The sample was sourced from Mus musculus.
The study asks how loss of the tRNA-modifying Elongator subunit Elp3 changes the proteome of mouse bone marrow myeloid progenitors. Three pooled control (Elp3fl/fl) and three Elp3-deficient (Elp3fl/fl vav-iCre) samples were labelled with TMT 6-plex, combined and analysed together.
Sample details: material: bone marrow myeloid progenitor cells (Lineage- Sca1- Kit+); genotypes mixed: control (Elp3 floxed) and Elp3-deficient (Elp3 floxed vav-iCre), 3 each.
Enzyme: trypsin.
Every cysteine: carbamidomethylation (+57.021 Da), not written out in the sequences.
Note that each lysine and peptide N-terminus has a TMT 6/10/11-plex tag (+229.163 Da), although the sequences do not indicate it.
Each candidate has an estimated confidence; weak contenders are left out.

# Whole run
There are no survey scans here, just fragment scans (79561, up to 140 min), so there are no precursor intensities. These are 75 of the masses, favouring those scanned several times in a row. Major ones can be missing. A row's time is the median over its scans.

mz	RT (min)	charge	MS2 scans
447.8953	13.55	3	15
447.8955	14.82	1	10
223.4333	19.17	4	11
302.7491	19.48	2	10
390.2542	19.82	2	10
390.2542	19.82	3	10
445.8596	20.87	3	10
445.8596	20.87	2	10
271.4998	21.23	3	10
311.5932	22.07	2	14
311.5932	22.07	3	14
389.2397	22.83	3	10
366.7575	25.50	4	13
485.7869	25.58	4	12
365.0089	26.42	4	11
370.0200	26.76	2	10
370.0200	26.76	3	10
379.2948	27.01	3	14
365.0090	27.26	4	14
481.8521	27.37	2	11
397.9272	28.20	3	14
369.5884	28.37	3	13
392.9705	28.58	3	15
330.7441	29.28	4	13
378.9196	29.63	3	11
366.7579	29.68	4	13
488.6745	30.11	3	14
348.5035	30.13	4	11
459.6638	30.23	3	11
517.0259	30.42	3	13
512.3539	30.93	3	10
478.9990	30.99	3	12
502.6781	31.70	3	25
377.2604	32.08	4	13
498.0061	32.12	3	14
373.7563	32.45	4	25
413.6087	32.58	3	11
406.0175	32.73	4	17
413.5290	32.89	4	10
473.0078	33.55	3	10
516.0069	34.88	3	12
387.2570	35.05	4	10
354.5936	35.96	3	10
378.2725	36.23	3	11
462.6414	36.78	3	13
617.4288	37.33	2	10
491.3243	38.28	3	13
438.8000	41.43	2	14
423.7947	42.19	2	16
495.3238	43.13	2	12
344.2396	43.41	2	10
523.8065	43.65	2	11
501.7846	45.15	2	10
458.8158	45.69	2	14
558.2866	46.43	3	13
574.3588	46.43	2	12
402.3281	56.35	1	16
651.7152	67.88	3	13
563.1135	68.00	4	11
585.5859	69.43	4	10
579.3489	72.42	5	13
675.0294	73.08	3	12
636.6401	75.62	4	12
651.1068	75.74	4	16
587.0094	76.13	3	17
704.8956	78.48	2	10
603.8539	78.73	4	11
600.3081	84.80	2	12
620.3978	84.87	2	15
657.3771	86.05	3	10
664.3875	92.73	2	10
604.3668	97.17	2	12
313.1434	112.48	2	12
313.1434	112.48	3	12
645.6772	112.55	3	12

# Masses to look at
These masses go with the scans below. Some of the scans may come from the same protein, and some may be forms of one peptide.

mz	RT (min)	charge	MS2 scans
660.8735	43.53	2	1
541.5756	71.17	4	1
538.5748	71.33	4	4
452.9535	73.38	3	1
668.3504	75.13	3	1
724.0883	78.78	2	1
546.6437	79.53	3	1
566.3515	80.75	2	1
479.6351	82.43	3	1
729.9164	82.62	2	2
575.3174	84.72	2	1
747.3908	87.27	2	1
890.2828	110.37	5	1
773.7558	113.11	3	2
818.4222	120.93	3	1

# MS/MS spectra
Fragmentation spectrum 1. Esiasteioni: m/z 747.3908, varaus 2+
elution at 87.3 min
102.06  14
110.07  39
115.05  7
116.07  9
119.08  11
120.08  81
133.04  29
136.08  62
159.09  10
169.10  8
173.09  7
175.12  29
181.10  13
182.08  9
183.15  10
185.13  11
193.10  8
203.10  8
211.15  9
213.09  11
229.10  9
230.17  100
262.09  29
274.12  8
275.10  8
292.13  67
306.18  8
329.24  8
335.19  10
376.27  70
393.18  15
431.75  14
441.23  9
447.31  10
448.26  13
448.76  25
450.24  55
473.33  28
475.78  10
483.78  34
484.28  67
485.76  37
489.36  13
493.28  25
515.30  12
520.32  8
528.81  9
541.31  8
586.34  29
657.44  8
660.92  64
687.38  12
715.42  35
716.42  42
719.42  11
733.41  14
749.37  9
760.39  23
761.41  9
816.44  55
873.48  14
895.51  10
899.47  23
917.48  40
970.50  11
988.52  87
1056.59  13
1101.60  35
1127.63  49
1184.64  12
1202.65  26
Assignments:
| m/z | ion |
|---|---|
| 102.06 | E immonium |
| 133.04 | C(cam) immonium |
| 230.17 | cleaved tag |
| 274.12 | y2-H2O |
| 292.13 | y2 |
| 329.24 | b1 |
| 393.18 | y3 |
| 515.30 | b3 |
| 586.34 | b4 |
| 687.38 | b5 |
| 816.44 | b6 |
| 899.47 | b7-H2O |
| 917.48 | b7 |
| 970.50 | b8-H2O |
| 988.52 | b8 |
| 1101.60 | b9 |
| 1184.64 | b10-H2O |
| 1202.65 | b10 |
Leading candidate: VGEATETALTCL
Certainty: confident, 99%
Protein: Sarcoplasmic/endoplasmic reticulum calcium ATPase 2 (Atp2a2, O55143) (or a close relative)

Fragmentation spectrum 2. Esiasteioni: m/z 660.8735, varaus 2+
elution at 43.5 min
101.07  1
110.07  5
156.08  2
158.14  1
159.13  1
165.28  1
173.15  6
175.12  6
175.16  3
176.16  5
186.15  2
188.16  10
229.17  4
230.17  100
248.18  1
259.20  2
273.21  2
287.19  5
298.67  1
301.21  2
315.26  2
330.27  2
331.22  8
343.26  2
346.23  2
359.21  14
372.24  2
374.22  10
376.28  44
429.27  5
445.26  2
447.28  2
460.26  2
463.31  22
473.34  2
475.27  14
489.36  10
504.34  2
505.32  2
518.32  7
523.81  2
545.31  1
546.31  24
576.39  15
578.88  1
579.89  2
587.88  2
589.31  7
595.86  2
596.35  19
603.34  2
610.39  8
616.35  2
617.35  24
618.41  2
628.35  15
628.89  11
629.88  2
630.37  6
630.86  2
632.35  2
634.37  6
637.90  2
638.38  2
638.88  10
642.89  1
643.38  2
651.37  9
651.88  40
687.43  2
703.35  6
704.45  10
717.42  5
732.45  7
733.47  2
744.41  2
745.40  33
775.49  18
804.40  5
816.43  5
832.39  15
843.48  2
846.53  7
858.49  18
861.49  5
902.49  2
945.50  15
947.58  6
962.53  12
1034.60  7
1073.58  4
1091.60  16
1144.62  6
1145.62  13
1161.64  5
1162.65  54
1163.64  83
Assignments:
| m/z | ion |
|---|---|
| 230.17 | cleaved tag |
| 331.22 | a1 |
| 359.21 | b1 |
| 376.28 | y1 |
| 460.26 | b2 |
| 489.36 | y2 |
| 589.31 | b3 |
| 618.41 | y3 |
| 651.88 | prec-H2O++ |
| 703.35 | b4 |
| 732.45 | y4 |
| 832.39 | b5 |
| 843.48 | y5-H2O |
| 861.49 | y5 |
| 945.50 | y6-NH3 |
| 962.53 | y6 |
Leading candidate: ETENELK
Certainty: confident, 99%
Protein: CD48 antigen (Cd48, P18181)
Further peaks fit a co-eluting peptide: GSTAAQLSK/2 at m/z 660.90, with b2 374.22, y2 463.31, b3 475.27, b4 546.31, y3 576.39, b5 617.35, b6 745.40, y5 775.49, y6 846.53, b7 858.49, y7 947.58

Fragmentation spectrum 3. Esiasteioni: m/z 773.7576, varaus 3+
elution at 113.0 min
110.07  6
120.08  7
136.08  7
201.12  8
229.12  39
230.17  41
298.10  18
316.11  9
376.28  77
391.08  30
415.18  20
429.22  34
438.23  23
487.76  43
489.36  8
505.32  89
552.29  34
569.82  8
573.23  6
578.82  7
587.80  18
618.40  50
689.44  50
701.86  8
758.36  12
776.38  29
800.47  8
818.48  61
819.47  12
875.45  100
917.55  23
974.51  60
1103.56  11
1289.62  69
Assignments:
| m/z | ion |
|---|---|
| 201.12 | int VE-CO |
| 229.12 | int VE |
| 230.17 | cleaved tag |
| 298.10 | int EAD-H2O |
| 316.11 | int EAD |
| 376.28 | y1 |
| 415.18 | int VEAD |
| 505.32 | y2 |
| 618.40 | y3 |
| 689.44 | y4 |
| 758.36 | b5-H2O |
| 776.38 | b5 |
| 800.47 | y5-H2O |
| 818.48 | y5 |
| 875.45 | b6 |
| 917.55 | y6 |
| 974.51 | b7 |
| 1103.56 | b8 |
| 1289.62 | b10 |
Leading candidate: GLCESVVEADLVEALEK
Certainty: confident, 99%
Protein: Heterogeneous nuclear ribonucleoprotein L-like (Hnrnpll, Q921F4)

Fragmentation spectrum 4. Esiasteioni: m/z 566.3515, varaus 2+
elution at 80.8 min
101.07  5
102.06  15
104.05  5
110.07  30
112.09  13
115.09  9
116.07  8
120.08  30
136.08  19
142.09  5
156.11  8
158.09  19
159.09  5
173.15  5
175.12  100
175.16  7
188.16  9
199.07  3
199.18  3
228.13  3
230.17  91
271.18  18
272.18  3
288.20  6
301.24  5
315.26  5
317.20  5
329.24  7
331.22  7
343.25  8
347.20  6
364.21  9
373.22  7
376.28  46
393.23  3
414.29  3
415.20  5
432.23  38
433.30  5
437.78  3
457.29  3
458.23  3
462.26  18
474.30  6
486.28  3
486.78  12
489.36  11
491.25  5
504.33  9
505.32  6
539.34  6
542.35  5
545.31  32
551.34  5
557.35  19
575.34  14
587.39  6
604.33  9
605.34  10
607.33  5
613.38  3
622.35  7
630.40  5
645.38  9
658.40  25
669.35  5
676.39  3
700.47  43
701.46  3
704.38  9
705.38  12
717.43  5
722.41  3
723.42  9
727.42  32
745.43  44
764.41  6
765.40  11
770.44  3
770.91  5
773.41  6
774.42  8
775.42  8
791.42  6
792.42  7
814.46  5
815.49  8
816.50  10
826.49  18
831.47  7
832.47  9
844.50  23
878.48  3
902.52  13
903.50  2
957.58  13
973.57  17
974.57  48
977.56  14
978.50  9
Assignments:
| m/z | ion |
|---|---|
| 112.09 | R-NH3 immonium |
| 158.09 | y1-NH3 |
| 175.12 | y1 |
| 230.17 | cleaved tag |
| 271.18 | y2-NH3 |
| 288.20 | y2 |
| 317.20 | b1 |
| 432.23 | b2 |
| 474.30 | y4 |
| 545.31 | b3 |
| 557.35 | prec-H2O++ |
| 587.39 | y5 |
| 630.40 | a4 |
| 658.40 | b4 |
| 700.47 | y6 |
| 727.42 | b5-H2O |
| 745.43 | b5 |
| 816.50 | a6 |
| 826.49 | b6-H2O |
| 844.50 | b6 |
| 957.58 | b7 |
Leading candidate: SDLISVLR
Certainty: confident, 99%
Protein: Probable ATP-dependent RNA helicase DDX5 (Ddx5, Q61656) (or a close relative)

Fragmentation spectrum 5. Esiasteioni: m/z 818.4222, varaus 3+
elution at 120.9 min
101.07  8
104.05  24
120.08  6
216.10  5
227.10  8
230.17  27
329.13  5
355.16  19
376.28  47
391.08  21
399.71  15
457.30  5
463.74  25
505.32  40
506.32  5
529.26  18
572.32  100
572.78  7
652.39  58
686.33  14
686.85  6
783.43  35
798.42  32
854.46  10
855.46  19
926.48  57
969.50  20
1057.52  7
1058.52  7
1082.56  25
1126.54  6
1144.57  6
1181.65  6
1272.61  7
Assignments:
| m/z | ion |
|---|---|
| 101.07 | Q immonium |
| 104.05 | M immonium |
| 120.08 | F immonium |
| 216.10 | int SQ |
| 227.10 | int PE |
| 230.17 | cleaved tag |
| 355.16 | int PEQ |
| 376.28 | y1 |
| 457.30 | b2 |
| 505.32 | y2 |
| 572.32 | b3 |
| 652.39 | y3 |
| 783.43 | y4 |
| 798.42 | b5 |
| 854.46 | y5 |
| 926.48 | b6 |
| 969.50 | y6 |
| 1057.52 | b7 |
| 1058.52 | b7 iso1 |
| 1082.56 | y7 |
| 1126.54 | b8-H2O |
| 1144.57 | b8 |
| 1181.65 | y8 |
| 1272.61 | b9 |
Leading candidate: NLDPEQMSQVLDAMFEK
Certainty: confident, 99%
Protein: cAMP-dependent protein kinase type II-beta regulatory subunit (Prkar2b, P31324)

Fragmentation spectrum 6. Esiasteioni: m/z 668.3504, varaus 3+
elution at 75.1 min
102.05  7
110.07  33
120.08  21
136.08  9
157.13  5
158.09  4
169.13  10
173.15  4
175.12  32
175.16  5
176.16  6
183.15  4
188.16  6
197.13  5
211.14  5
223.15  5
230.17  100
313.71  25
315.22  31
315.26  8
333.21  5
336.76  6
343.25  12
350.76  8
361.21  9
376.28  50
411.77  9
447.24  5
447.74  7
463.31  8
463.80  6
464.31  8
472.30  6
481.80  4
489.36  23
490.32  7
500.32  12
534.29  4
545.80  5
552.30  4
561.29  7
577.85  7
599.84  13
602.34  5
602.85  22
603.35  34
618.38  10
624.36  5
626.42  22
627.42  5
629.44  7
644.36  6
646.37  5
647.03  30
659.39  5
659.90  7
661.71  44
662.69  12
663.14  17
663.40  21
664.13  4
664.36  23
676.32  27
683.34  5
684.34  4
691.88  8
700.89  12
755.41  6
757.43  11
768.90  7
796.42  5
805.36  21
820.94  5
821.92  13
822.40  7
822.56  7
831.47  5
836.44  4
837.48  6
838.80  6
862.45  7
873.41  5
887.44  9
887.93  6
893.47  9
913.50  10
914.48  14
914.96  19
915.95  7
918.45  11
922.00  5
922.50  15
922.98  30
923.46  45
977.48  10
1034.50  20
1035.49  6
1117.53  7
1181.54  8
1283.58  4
Assignments:
| m/z | ion |
|---|---|
| 102.05 | E immonium |
| 120.08 | F immonium |
| 136.08 | Y immonium |
| 158.09 | y1-NH3 |
| 175.12 | y1 |
| 230.17 | cleaved tag |
| 333.21 | a1 |
| 361.21 | b1 |
| 534.29 | y6-H2O++ |
| 561.29 | b3 |
| 599.84 | y7++ |
| 664.36 | y8++ |
| 676.32 | b4 |
| 768.90 | b9++ |
| 805.36 | b5 |
| 821.92 | y11++ |
| 914.96 | b11++ |
| 918.45 | b6 |
Leading candidate: MAEDELFNKYER
Certainty: confident, 98%
Protein: Nuclear pore complex protein Nup107 (Nup107, Q8BH74)

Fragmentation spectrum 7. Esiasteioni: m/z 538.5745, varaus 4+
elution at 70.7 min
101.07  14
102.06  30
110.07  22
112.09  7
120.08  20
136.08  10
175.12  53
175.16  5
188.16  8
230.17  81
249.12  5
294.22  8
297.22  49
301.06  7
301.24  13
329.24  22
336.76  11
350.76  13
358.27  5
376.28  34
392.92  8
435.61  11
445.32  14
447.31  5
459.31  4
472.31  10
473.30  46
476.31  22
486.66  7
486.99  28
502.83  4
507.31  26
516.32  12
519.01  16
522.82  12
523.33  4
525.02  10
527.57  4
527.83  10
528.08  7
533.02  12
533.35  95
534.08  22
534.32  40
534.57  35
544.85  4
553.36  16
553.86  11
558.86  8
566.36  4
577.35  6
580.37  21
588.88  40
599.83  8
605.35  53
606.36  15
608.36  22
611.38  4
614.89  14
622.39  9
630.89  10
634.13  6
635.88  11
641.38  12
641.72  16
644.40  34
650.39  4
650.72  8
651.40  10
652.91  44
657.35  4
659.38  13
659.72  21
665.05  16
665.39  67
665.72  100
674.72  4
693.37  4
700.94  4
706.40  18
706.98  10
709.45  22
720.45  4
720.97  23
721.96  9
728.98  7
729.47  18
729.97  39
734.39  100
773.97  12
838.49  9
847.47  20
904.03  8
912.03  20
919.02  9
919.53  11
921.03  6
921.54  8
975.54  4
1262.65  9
Assignments:
| m/z | ion |
|---|---|
| 101.07 | Q immonium |
| 102.06 | E immonium |
| 112.09 | R-NH3 immonium |
| 120.08 | F immonium |
| 175.12 | y1 |
| 230.17 | cleaved tag |
| 297.22 | y3+++ |
| 301.24 | a1 |
| 329.24 | b1 |
| 392.92 | y6+++ |
| 435.61 | y7+++ |
| 445.32 | y3++ |
| 473.30 | y8+++ |
| 476.31 | b2 |
| 502.83 | y4++ |
| 516.32 | y9+++ |
| 534.08 | prec-H2O++++ |
| 534.32 | prec-NH3++++ |
| 534.57 | prec-NH3++++ iso1 |
| 544.85 | y5-NH3++ |
| 553.36 | y5++ |
| 577.35 | a3 |
| 580.37 | y6-NH3++ |
| 588.88 | y6++ |
| 605.35 | b3 |
| 608.36 | y11+++ |
| 644.40 | y7-NH3++ |
| 652.91 | y7++ |
| 659.72 | b11+++ |
| 700.94 | y8-NH3++ |
| 706.40 | a4 |
| 709.45 | y8++ |
| 734.39 | b4 |
| 773.97 | y9++ |
| 838.49 | y10++ |
| 847.47 | b5 |
| 912.03 | y11++ |
| 975.54 | b6 |
| 1262.65 | b9 |
Leading candidate: VFEELQATDKKR
Certainty: confident, 99%
Protein: Nuclear pore complex protein Nup107 (Nup107, Q8BH74)

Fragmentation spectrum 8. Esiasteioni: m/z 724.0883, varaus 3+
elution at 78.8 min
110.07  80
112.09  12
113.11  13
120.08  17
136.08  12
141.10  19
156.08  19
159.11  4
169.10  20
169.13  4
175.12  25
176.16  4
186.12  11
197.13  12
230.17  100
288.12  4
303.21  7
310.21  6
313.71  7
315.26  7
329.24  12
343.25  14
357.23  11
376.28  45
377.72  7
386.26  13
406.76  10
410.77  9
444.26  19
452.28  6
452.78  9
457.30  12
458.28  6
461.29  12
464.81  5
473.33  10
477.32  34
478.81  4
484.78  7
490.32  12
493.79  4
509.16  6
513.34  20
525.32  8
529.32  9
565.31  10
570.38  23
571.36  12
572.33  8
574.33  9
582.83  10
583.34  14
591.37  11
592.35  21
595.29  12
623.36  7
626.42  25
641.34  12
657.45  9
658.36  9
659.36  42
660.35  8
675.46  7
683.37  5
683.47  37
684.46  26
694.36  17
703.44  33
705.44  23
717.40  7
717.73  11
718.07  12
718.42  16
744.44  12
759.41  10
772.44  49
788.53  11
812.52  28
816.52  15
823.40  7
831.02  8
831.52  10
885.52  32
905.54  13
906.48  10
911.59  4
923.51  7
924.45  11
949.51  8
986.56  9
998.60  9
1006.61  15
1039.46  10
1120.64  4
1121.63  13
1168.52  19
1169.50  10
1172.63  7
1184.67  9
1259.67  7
Assignments:
| m/z | ion |
|---|---|
| 110.07 | H immonium |
| 156.08 | y1 |
| 230.17 | cleaved tag |
| 288.12 | int TGE |
| 313.71 | y3++ |
| 329.24 | b1 |
| 406.76 | y5++ |
| 444.26 | b2 |
| 513.34 | y2 |
| 572.33 | b3 |
| 626.42 | y3 |
| 641.34 | b4-H2O |
| 657.45 | int SVIK |
| 659.36 | b4 |
| 718.42 | prec-NH3+++ |
| 744.44 | a5 |
| 772.44 | b5 |
| 812.52 | y5 |
| 885.52 | b6 |
| 911.59 | y6 |
| 986.56 | b7 |
| 1172.63 | b9 |
| 1184.67 | y9 |
| 1259.67 | b10 |
Leading candidate: VDQSILTGESVSVIKH
Certainty: confident, 99%
Protein: Sarcoplasmic/endoplasmic reticulum calcium ATPase 2 (Atp2a2, O55143) (or a close relative)

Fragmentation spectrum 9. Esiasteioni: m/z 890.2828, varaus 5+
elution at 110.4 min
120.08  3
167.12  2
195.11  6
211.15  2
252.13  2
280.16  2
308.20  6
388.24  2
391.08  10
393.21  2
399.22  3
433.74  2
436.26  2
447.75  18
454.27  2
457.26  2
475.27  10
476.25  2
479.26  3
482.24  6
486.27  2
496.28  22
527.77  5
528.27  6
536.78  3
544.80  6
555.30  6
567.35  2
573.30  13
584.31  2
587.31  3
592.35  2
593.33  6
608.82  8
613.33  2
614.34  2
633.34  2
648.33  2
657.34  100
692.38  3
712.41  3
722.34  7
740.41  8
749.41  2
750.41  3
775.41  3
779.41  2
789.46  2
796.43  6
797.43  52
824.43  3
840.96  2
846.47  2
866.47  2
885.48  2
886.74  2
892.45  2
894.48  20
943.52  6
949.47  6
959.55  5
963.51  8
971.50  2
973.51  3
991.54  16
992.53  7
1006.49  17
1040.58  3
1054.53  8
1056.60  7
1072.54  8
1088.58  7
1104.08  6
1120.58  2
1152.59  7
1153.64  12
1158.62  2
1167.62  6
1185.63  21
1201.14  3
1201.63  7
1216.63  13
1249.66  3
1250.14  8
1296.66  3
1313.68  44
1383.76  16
Assignments:
| m/z | ion |
|---|---|
| 120.08 | F immonium |
| 308.20 | int LPP |
| 447.75 | b6++ |
| 496.28 | b7++ |
| 544.80 | b8++ |
| 584.31 | b9-H2O++ |
| 593.33 | b9++ |
| 824.43 | b13++ |
| 894.48 | b6 |
| 971.50 | y22+++ |
| 991.54 | b7 |
| 1088.58 | b8 |
| 1185.63 | b9 |
| 1201.14 | y17++ |
| 1249.66 | y18++ |
Leading candidate: LDGHELPPPISFDVEAPTMLPPCKGSYFGTENLK picked at isotope +3
Certainty: tentative, 55%
Protein: Nuclear RNA export factor 1 (Nxf1, Q99JX7), if the peptide is right

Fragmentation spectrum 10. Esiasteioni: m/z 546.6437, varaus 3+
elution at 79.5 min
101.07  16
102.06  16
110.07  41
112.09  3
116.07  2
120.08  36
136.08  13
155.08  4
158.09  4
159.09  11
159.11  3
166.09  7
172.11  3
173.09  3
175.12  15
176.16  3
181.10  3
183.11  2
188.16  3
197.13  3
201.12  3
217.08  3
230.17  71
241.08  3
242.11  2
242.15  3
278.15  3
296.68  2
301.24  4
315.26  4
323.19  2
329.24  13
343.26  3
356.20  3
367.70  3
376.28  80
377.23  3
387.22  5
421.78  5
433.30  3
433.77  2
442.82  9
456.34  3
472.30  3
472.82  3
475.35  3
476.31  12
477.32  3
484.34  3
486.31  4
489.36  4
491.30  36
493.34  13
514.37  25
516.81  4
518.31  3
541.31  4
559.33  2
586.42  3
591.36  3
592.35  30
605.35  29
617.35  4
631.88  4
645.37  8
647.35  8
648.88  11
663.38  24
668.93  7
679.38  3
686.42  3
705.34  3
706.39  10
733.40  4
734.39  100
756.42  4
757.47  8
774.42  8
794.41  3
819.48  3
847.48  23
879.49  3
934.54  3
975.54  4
Relative to scan 7, the neutral mass is about 513.36 Da lighter. The peaks in common include scan 7's b1, b2, b3, b4, b5 and b6. Shifted by that mass, divided by the ion's charge: scan 7's y5++ to 296.68 (y3++ here).
Assignments:
| m/z | ion |
|---|---|
| 101.07 | Q immonium |
| 102.06 | E immonium |
| 120.08 | F immonium |
| 155.08 | int AT-H2O |
| 173.09 | int AT |
| 217.08 | int TD |
| 230.17 | cleaved tag |
| 242.15 | int LQ |
| 296.68 | y3++ |
| 301.24 | a1 |
| 323.19 | y4-H2O++ |
| 329.24 | b1 |
| 376.28 | y1 |
| 387.22 | y5-H2O++ |
| 476.31 | b2 |
| 491.30 | y2 |
| 592.35 | y3 |
| 605.35 | b3 |
| 645.37 | y4-H2O |
| 663.38 | y4 |
| 706.39 | a4 |
| 734.39 | b4 |
| 774.42 | y5-NH3 |
| 819.48 | a5 |
| 847.48 | b5 |
| 975.54 | b6 |
Leading candidate: VFEELQATDK
Certainty: confident, 99%
Protein: Nuclear pore complex protein Nup107 (Nup107, Q8BH74)

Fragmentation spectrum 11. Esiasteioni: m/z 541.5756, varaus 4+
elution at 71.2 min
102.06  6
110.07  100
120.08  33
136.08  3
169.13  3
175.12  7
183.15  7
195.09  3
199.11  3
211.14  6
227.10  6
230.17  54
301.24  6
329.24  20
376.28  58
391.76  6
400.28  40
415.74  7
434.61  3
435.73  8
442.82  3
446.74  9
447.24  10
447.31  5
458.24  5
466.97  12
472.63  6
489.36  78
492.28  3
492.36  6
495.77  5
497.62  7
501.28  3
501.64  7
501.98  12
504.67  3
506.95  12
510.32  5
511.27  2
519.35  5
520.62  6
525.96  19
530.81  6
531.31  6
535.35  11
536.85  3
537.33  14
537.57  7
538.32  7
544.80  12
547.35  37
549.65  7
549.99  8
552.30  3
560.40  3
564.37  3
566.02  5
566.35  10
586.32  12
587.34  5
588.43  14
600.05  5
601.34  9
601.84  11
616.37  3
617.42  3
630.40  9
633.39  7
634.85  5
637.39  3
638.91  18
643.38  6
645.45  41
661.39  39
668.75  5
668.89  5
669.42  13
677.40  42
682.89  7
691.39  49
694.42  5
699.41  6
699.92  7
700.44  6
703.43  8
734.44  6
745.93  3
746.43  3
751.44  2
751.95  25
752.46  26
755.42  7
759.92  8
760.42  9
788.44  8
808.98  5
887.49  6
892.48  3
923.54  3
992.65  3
Assignments:
| m/z | ion |
|---|---|
| 102.06 | E immonium |
| 110.07 | H immonium |
| 120.08 | F immonium |
| 183.15 | int PL-CO |
| 195.09 | int HG |
| 199.11 | int PE-CO |
| 211.14 | int PL |
| 227.10 | int PE |
| 230.17 | cleaved tag |
| 301.24 | a1 |
| 329.24 | b1 |
| 376.28 | y1 |
| 391.76 | y5++ |
| 400.28 | b2 |
| 489.36 | y2 |
| 501.64 | y11+++ |
| 501.98 | y11+++ iso1 |
| 506.95 | b11+++ |
| 511.27 | int PEQR |
| 519.35 | a3 |
| 525.96 | b12+++ |
| 537.33 | prec-NH3++++ |
| 537.57 | prec-NH3++++ iso1 |
| 547.35 | b3 |
| 586.32 | b8++ |
| 588.43 | y3 |
| 630.40 | y9-NH3++ |
| 633.39 | a4 |
| 634.85 | b9++ |
| 638.91 | y9++ |
| 643.38 | b4-H2O |
| 645.45 | y4 |
| 661.39 | b4 |
| 682.89 | b10-NH3++ |
| 691.39 | b10++ |
| 694.42 | y10-H2O++ |
| 703.43 | y10++ |
| 751.95 | y11++ |
| 752.46 | y11++ iso1 |
| 759.92 | b11++ |
| 760.42 | b11++ iso1 |
| 788.44 | b12++ |
| 808.98 | y12++ |
| 887.49 | b6 |
| 992.65 | y7 |
Leading candidate: VAFNPEQRPLHGVLK
Certainty: confident, 99%
Protein: Ribosomal RNA processing protein 1 homolog B (Rrp1b, Q91YK2)

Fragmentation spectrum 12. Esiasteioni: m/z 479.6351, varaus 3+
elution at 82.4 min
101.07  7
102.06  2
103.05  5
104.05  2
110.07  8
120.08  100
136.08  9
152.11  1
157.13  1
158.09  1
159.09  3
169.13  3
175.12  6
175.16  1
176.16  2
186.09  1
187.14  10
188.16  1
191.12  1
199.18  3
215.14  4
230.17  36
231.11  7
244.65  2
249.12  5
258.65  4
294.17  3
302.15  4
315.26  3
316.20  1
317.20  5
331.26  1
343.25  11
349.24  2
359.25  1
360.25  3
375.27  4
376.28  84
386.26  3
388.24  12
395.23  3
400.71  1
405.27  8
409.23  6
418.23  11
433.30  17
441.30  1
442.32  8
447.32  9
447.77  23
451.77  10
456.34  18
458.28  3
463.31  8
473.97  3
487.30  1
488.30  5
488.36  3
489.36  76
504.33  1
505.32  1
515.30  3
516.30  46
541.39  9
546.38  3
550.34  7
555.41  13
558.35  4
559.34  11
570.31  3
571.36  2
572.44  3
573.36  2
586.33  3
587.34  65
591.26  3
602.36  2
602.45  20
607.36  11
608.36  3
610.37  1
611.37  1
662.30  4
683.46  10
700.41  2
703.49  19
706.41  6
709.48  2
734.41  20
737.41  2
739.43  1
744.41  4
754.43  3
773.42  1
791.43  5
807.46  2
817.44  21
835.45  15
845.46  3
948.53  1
Assignments:
| m/z | ion |
|---|---|
| 101.07 | Q immonium |
| 120.08 | F immonium |
| 187.14 | int TL-CO |
| 215.14 | int TL |
| 230.17 | cleaved tag |
| 231.11 | int FT-H2O |
| 249.12 | int FT |
| 317.20 | b1 |
| 359.25 | y1-NH3 |
| 360.25 | a2 |
| 376.28 | y1 |
| 388.24 | b2 |
| 488.30 | a3 |
| 489.36 | y2 |
| 516.30 | b3 |
| 559.34 | a4 |
| 570.31 | b4-NH3 |
| 587.34 | b4 |
| 602.45 | y3 |
| 703.49 | y4 |
| 706.41 | a5 |
| 734.41 | b5 |
| 807.46 | a6 |
| 817.44 | b6-H2O |
| 835.45 | b6 |
| 948.53 | b7 |
Leading candidate: SAQAFTLLK
Certainty: confident, 99%
Protein: Nuclear RNA export factor 1 (Nxf1, Q99JX7)

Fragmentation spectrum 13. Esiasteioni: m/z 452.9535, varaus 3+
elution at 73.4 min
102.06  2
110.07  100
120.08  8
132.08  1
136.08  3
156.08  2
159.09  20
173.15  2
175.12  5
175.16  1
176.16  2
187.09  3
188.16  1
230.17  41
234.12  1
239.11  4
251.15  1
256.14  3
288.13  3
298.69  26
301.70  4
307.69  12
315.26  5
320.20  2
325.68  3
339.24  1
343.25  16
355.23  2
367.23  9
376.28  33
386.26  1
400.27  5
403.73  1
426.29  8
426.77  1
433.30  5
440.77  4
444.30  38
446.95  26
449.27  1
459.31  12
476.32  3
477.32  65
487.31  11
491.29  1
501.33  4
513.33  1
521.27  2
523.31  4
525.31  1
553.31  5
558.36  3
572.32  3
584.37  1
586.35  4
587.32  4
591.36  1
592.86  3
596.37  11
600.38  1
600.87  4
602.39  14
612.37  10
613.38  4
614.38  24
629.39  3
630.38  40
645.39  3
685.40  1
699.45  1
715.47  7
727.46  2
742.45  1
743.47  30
Assignments:
| m/z | ion |
|---|---|
| 110.07 | H immonium |
| 159.09 | W immonium |
| 230.17 | cleaved tag |
| 239.11 | int HT |
| 251.15 | int LH |
| 288.13 | int TW |
| 298.69 | y3-H2O++ |
| 307.69 | y3++ |
| 315.26 | a1 |
| 343.25 | b1 |
| 355.23 | y4-H2O++ |
| 376.28 | y1 |
| 426.29 | b2-H2O |
| 440.77 | b5++ |
| 444.30 | b2 |
| 446.95 | prec-H2O+++ |
| 459.31 | y2-H2O |
| 477.32 | y2 |
| 491.29 | b6++ |
| 596.37 | y3-H2O |
| 602.39 | a3 |
| 612.37 | b3-H2O |
| 614.38 | y3 |
| 630.38 | b3 |
| 715.47 | a4 |
| 727.46 | y4 |
| 743.47 | b4 |
Leading candidate: ITWLHTK
Certainty: confident, 99%
Protein: CD48 antigen (Cd48, P18181)

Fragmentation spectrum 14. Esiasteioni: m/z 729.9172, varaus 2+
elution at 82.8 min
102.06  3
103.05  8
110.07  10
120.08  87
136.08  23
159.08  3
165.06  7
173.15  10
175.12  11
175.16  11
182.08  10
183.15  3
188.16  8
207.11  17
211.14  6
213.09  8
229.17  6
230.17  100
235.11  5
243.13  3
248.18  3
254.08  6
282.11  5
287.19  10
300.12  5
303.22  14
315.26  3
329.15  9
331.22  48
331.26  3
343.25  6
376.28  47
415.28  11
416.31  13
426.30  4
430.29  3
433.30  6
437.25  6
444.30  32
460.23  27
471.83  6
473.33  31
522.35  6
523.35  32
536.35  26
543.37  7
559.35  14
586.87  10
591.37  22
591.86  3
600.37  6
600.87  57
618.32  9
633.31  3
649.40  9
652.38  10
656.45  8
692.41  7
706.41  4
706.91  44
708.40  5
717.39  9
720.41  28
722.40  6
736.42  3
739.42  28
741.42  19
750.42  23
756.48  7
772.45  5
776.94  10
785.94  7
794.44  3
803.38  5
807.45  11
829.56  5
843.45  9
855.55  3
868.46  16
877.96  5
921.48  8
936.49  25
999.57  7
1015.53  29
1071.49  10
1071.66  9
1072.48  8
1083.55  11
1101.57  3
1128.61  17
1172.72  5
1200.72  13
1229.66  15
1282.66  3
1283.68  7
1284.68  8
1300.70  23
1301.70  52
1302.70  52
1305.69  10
Assignments:
| m/z | ion |
|---|---|
| 102.06 | E immonium |
| 120.08 | F immonium |
| 230.17 | cleaved tag |
| 303.22 | a1 |
| 331.22 | b1 |
| 376.28 | y1 |
| 416.31 | a2 |
| 426.30 | b2-H2O |
| 444.30 | b2 |
| 523.35 | y2 |
| 591.37 | b3 |
| 652.38 | y3 |
| 692.41 | a4 |
| 720.41 | b4 |
| 739.42 | y4 |
| 807.45 | b5 |
| 868.46 | y5 |
| 936.49 | b6 |
| 1015.53 | y6 |
| 1083.55 | b7 |
| 1128.61 | y7 |
Leading candidate: TIFESEFK
Certainty: confident, 99%
Protein: CD48 antigen (Cd48, P18181)

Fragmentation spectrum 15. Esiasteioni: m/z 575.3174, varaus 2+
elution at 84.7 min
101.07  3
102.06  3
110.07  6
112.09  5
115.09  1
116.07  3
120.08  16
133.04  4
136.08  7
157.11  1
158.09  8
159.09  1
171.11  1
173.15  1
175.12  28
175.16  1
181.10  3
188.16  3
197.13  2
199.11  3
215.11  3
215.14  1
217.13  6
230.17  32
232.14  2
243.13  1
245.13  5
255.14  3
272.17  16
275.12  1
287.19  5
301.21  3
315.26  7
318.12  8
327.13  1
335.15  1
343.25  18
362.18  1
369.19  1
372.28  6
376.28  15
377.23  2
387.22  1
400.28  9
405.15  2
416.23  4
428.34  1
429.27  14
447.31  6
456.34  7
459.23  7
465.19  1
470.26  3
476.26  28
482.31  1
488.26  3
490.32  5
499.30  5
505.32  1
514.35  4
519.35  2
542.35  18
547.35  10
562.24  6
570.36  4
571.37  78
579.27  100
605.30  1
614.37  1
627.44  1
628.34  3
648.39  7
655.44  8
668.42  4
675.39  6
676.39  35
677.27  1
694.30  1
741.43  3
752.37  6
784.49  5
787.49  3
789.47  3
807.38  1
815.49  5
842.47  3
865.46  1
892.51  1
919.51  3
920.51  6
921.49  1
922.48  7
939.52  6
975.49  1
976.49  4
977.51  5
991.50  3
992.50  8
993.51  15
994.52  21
Assignments:
| m/z | ion |
|---|---|
| 112.09 | R-NH3 immonium |
| 120.08 | F immonium |
| 133.04 | C(cam) immonium |
| 157.11 | y1-H2O |
| 158.09 | y1-NH3 |
| 175.12 | y1 |
| 230.17 | cleaved tag |
| 315.26 | a1 |
| 318.12 | y2-NH3 |
| 335.15 | y2 |
| 343.25 | b1 |
| 428.34 | a2 |
| 456.34 | b2 |
| 465.19 | y3-NH3 |
| 562.24 | y4-NH3 |
| 571.37 | b3 |
| 579.27 | y4 |
| 668.42 | b4 |
| 677.27 | y5-NH3 |
| 694.30 | y5 |
| 787.49 | a5 |
| 807.38 | y6 |
| 815.49 | b5 |
Leading candidate: LIDPFCR
Certainty: confident, 98%
Protein: Ribosomal RNA processing protein 1 homolog B (Rrp1b, Q91YK2)

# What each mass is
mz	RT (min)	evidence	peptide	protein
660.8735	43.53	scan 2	ETENELK	Cd48
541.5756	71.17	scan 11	VAFNPEQRPLHGVLK	Rrp1b
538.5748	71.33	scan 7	VFEELQATDKKR	Nup107
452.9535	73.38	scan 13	ITWLHTK	Cd48
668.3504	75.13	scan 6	MAEDELFNKYER	Nup107
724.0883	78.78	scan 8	VDQSILTGESVSVIKH	Atp2a2 (or a close relative)
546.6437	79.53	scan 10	VFEELQATDK	Nup107
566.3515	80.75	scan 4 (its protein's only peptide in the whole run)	SDLISVLR	Ddx5 (or a close relative) (rests on one peptide)
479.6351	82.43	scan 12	SAQAFTLLK	Nxf1
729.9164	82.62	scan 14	TIFESEFK	Cd48
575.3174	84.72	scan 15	LIDPFCR	Rrp1b
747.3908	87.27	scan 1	VGEATETALTCL	Atp2a2 (or a close relative)
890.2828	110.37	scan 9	LDGHELPPPISFDVEAPTMLPPCKGSYFGTENLK picked at isotope +3 (uncertain)	Nxf1, if the peptide is right
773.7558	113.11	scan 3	GLCESVVEADLVEALEK	Hnrnpll
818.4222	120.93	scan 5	NLDPEQMSQVLDAMFEK	Prkar2b

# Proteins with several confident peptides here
- Scans 1 and 8: 2 peptides of Sarcoplasmic/endoplasmic reticulum calcium ATPase 2 (Atp2a2, O55143). These scans cover residues 175-190 and 437-448 of its 1044 residues. Each could also come from a close relative.
- Scans 2, 13 and 14: 3 peptides of CD48 antigen (Cd48, P18181). These scans cover residues 54-60, 74-81 and 113-119 of its 240 residues.
- Scans 6, 7 and 10: 3 peptides of Nuclear pore complex protein Nup107 (Nup107, Q8BH74). These scans cover residues 415-426 and 493-504 of its 926 residues.
- Scans 11 and 15: 2 peptides of Ribosomal RNA processing protein 1 homolog B (Rrp1b, Q91YK2). These scans cover residues 192-198 and 679-693 of its 724 residues.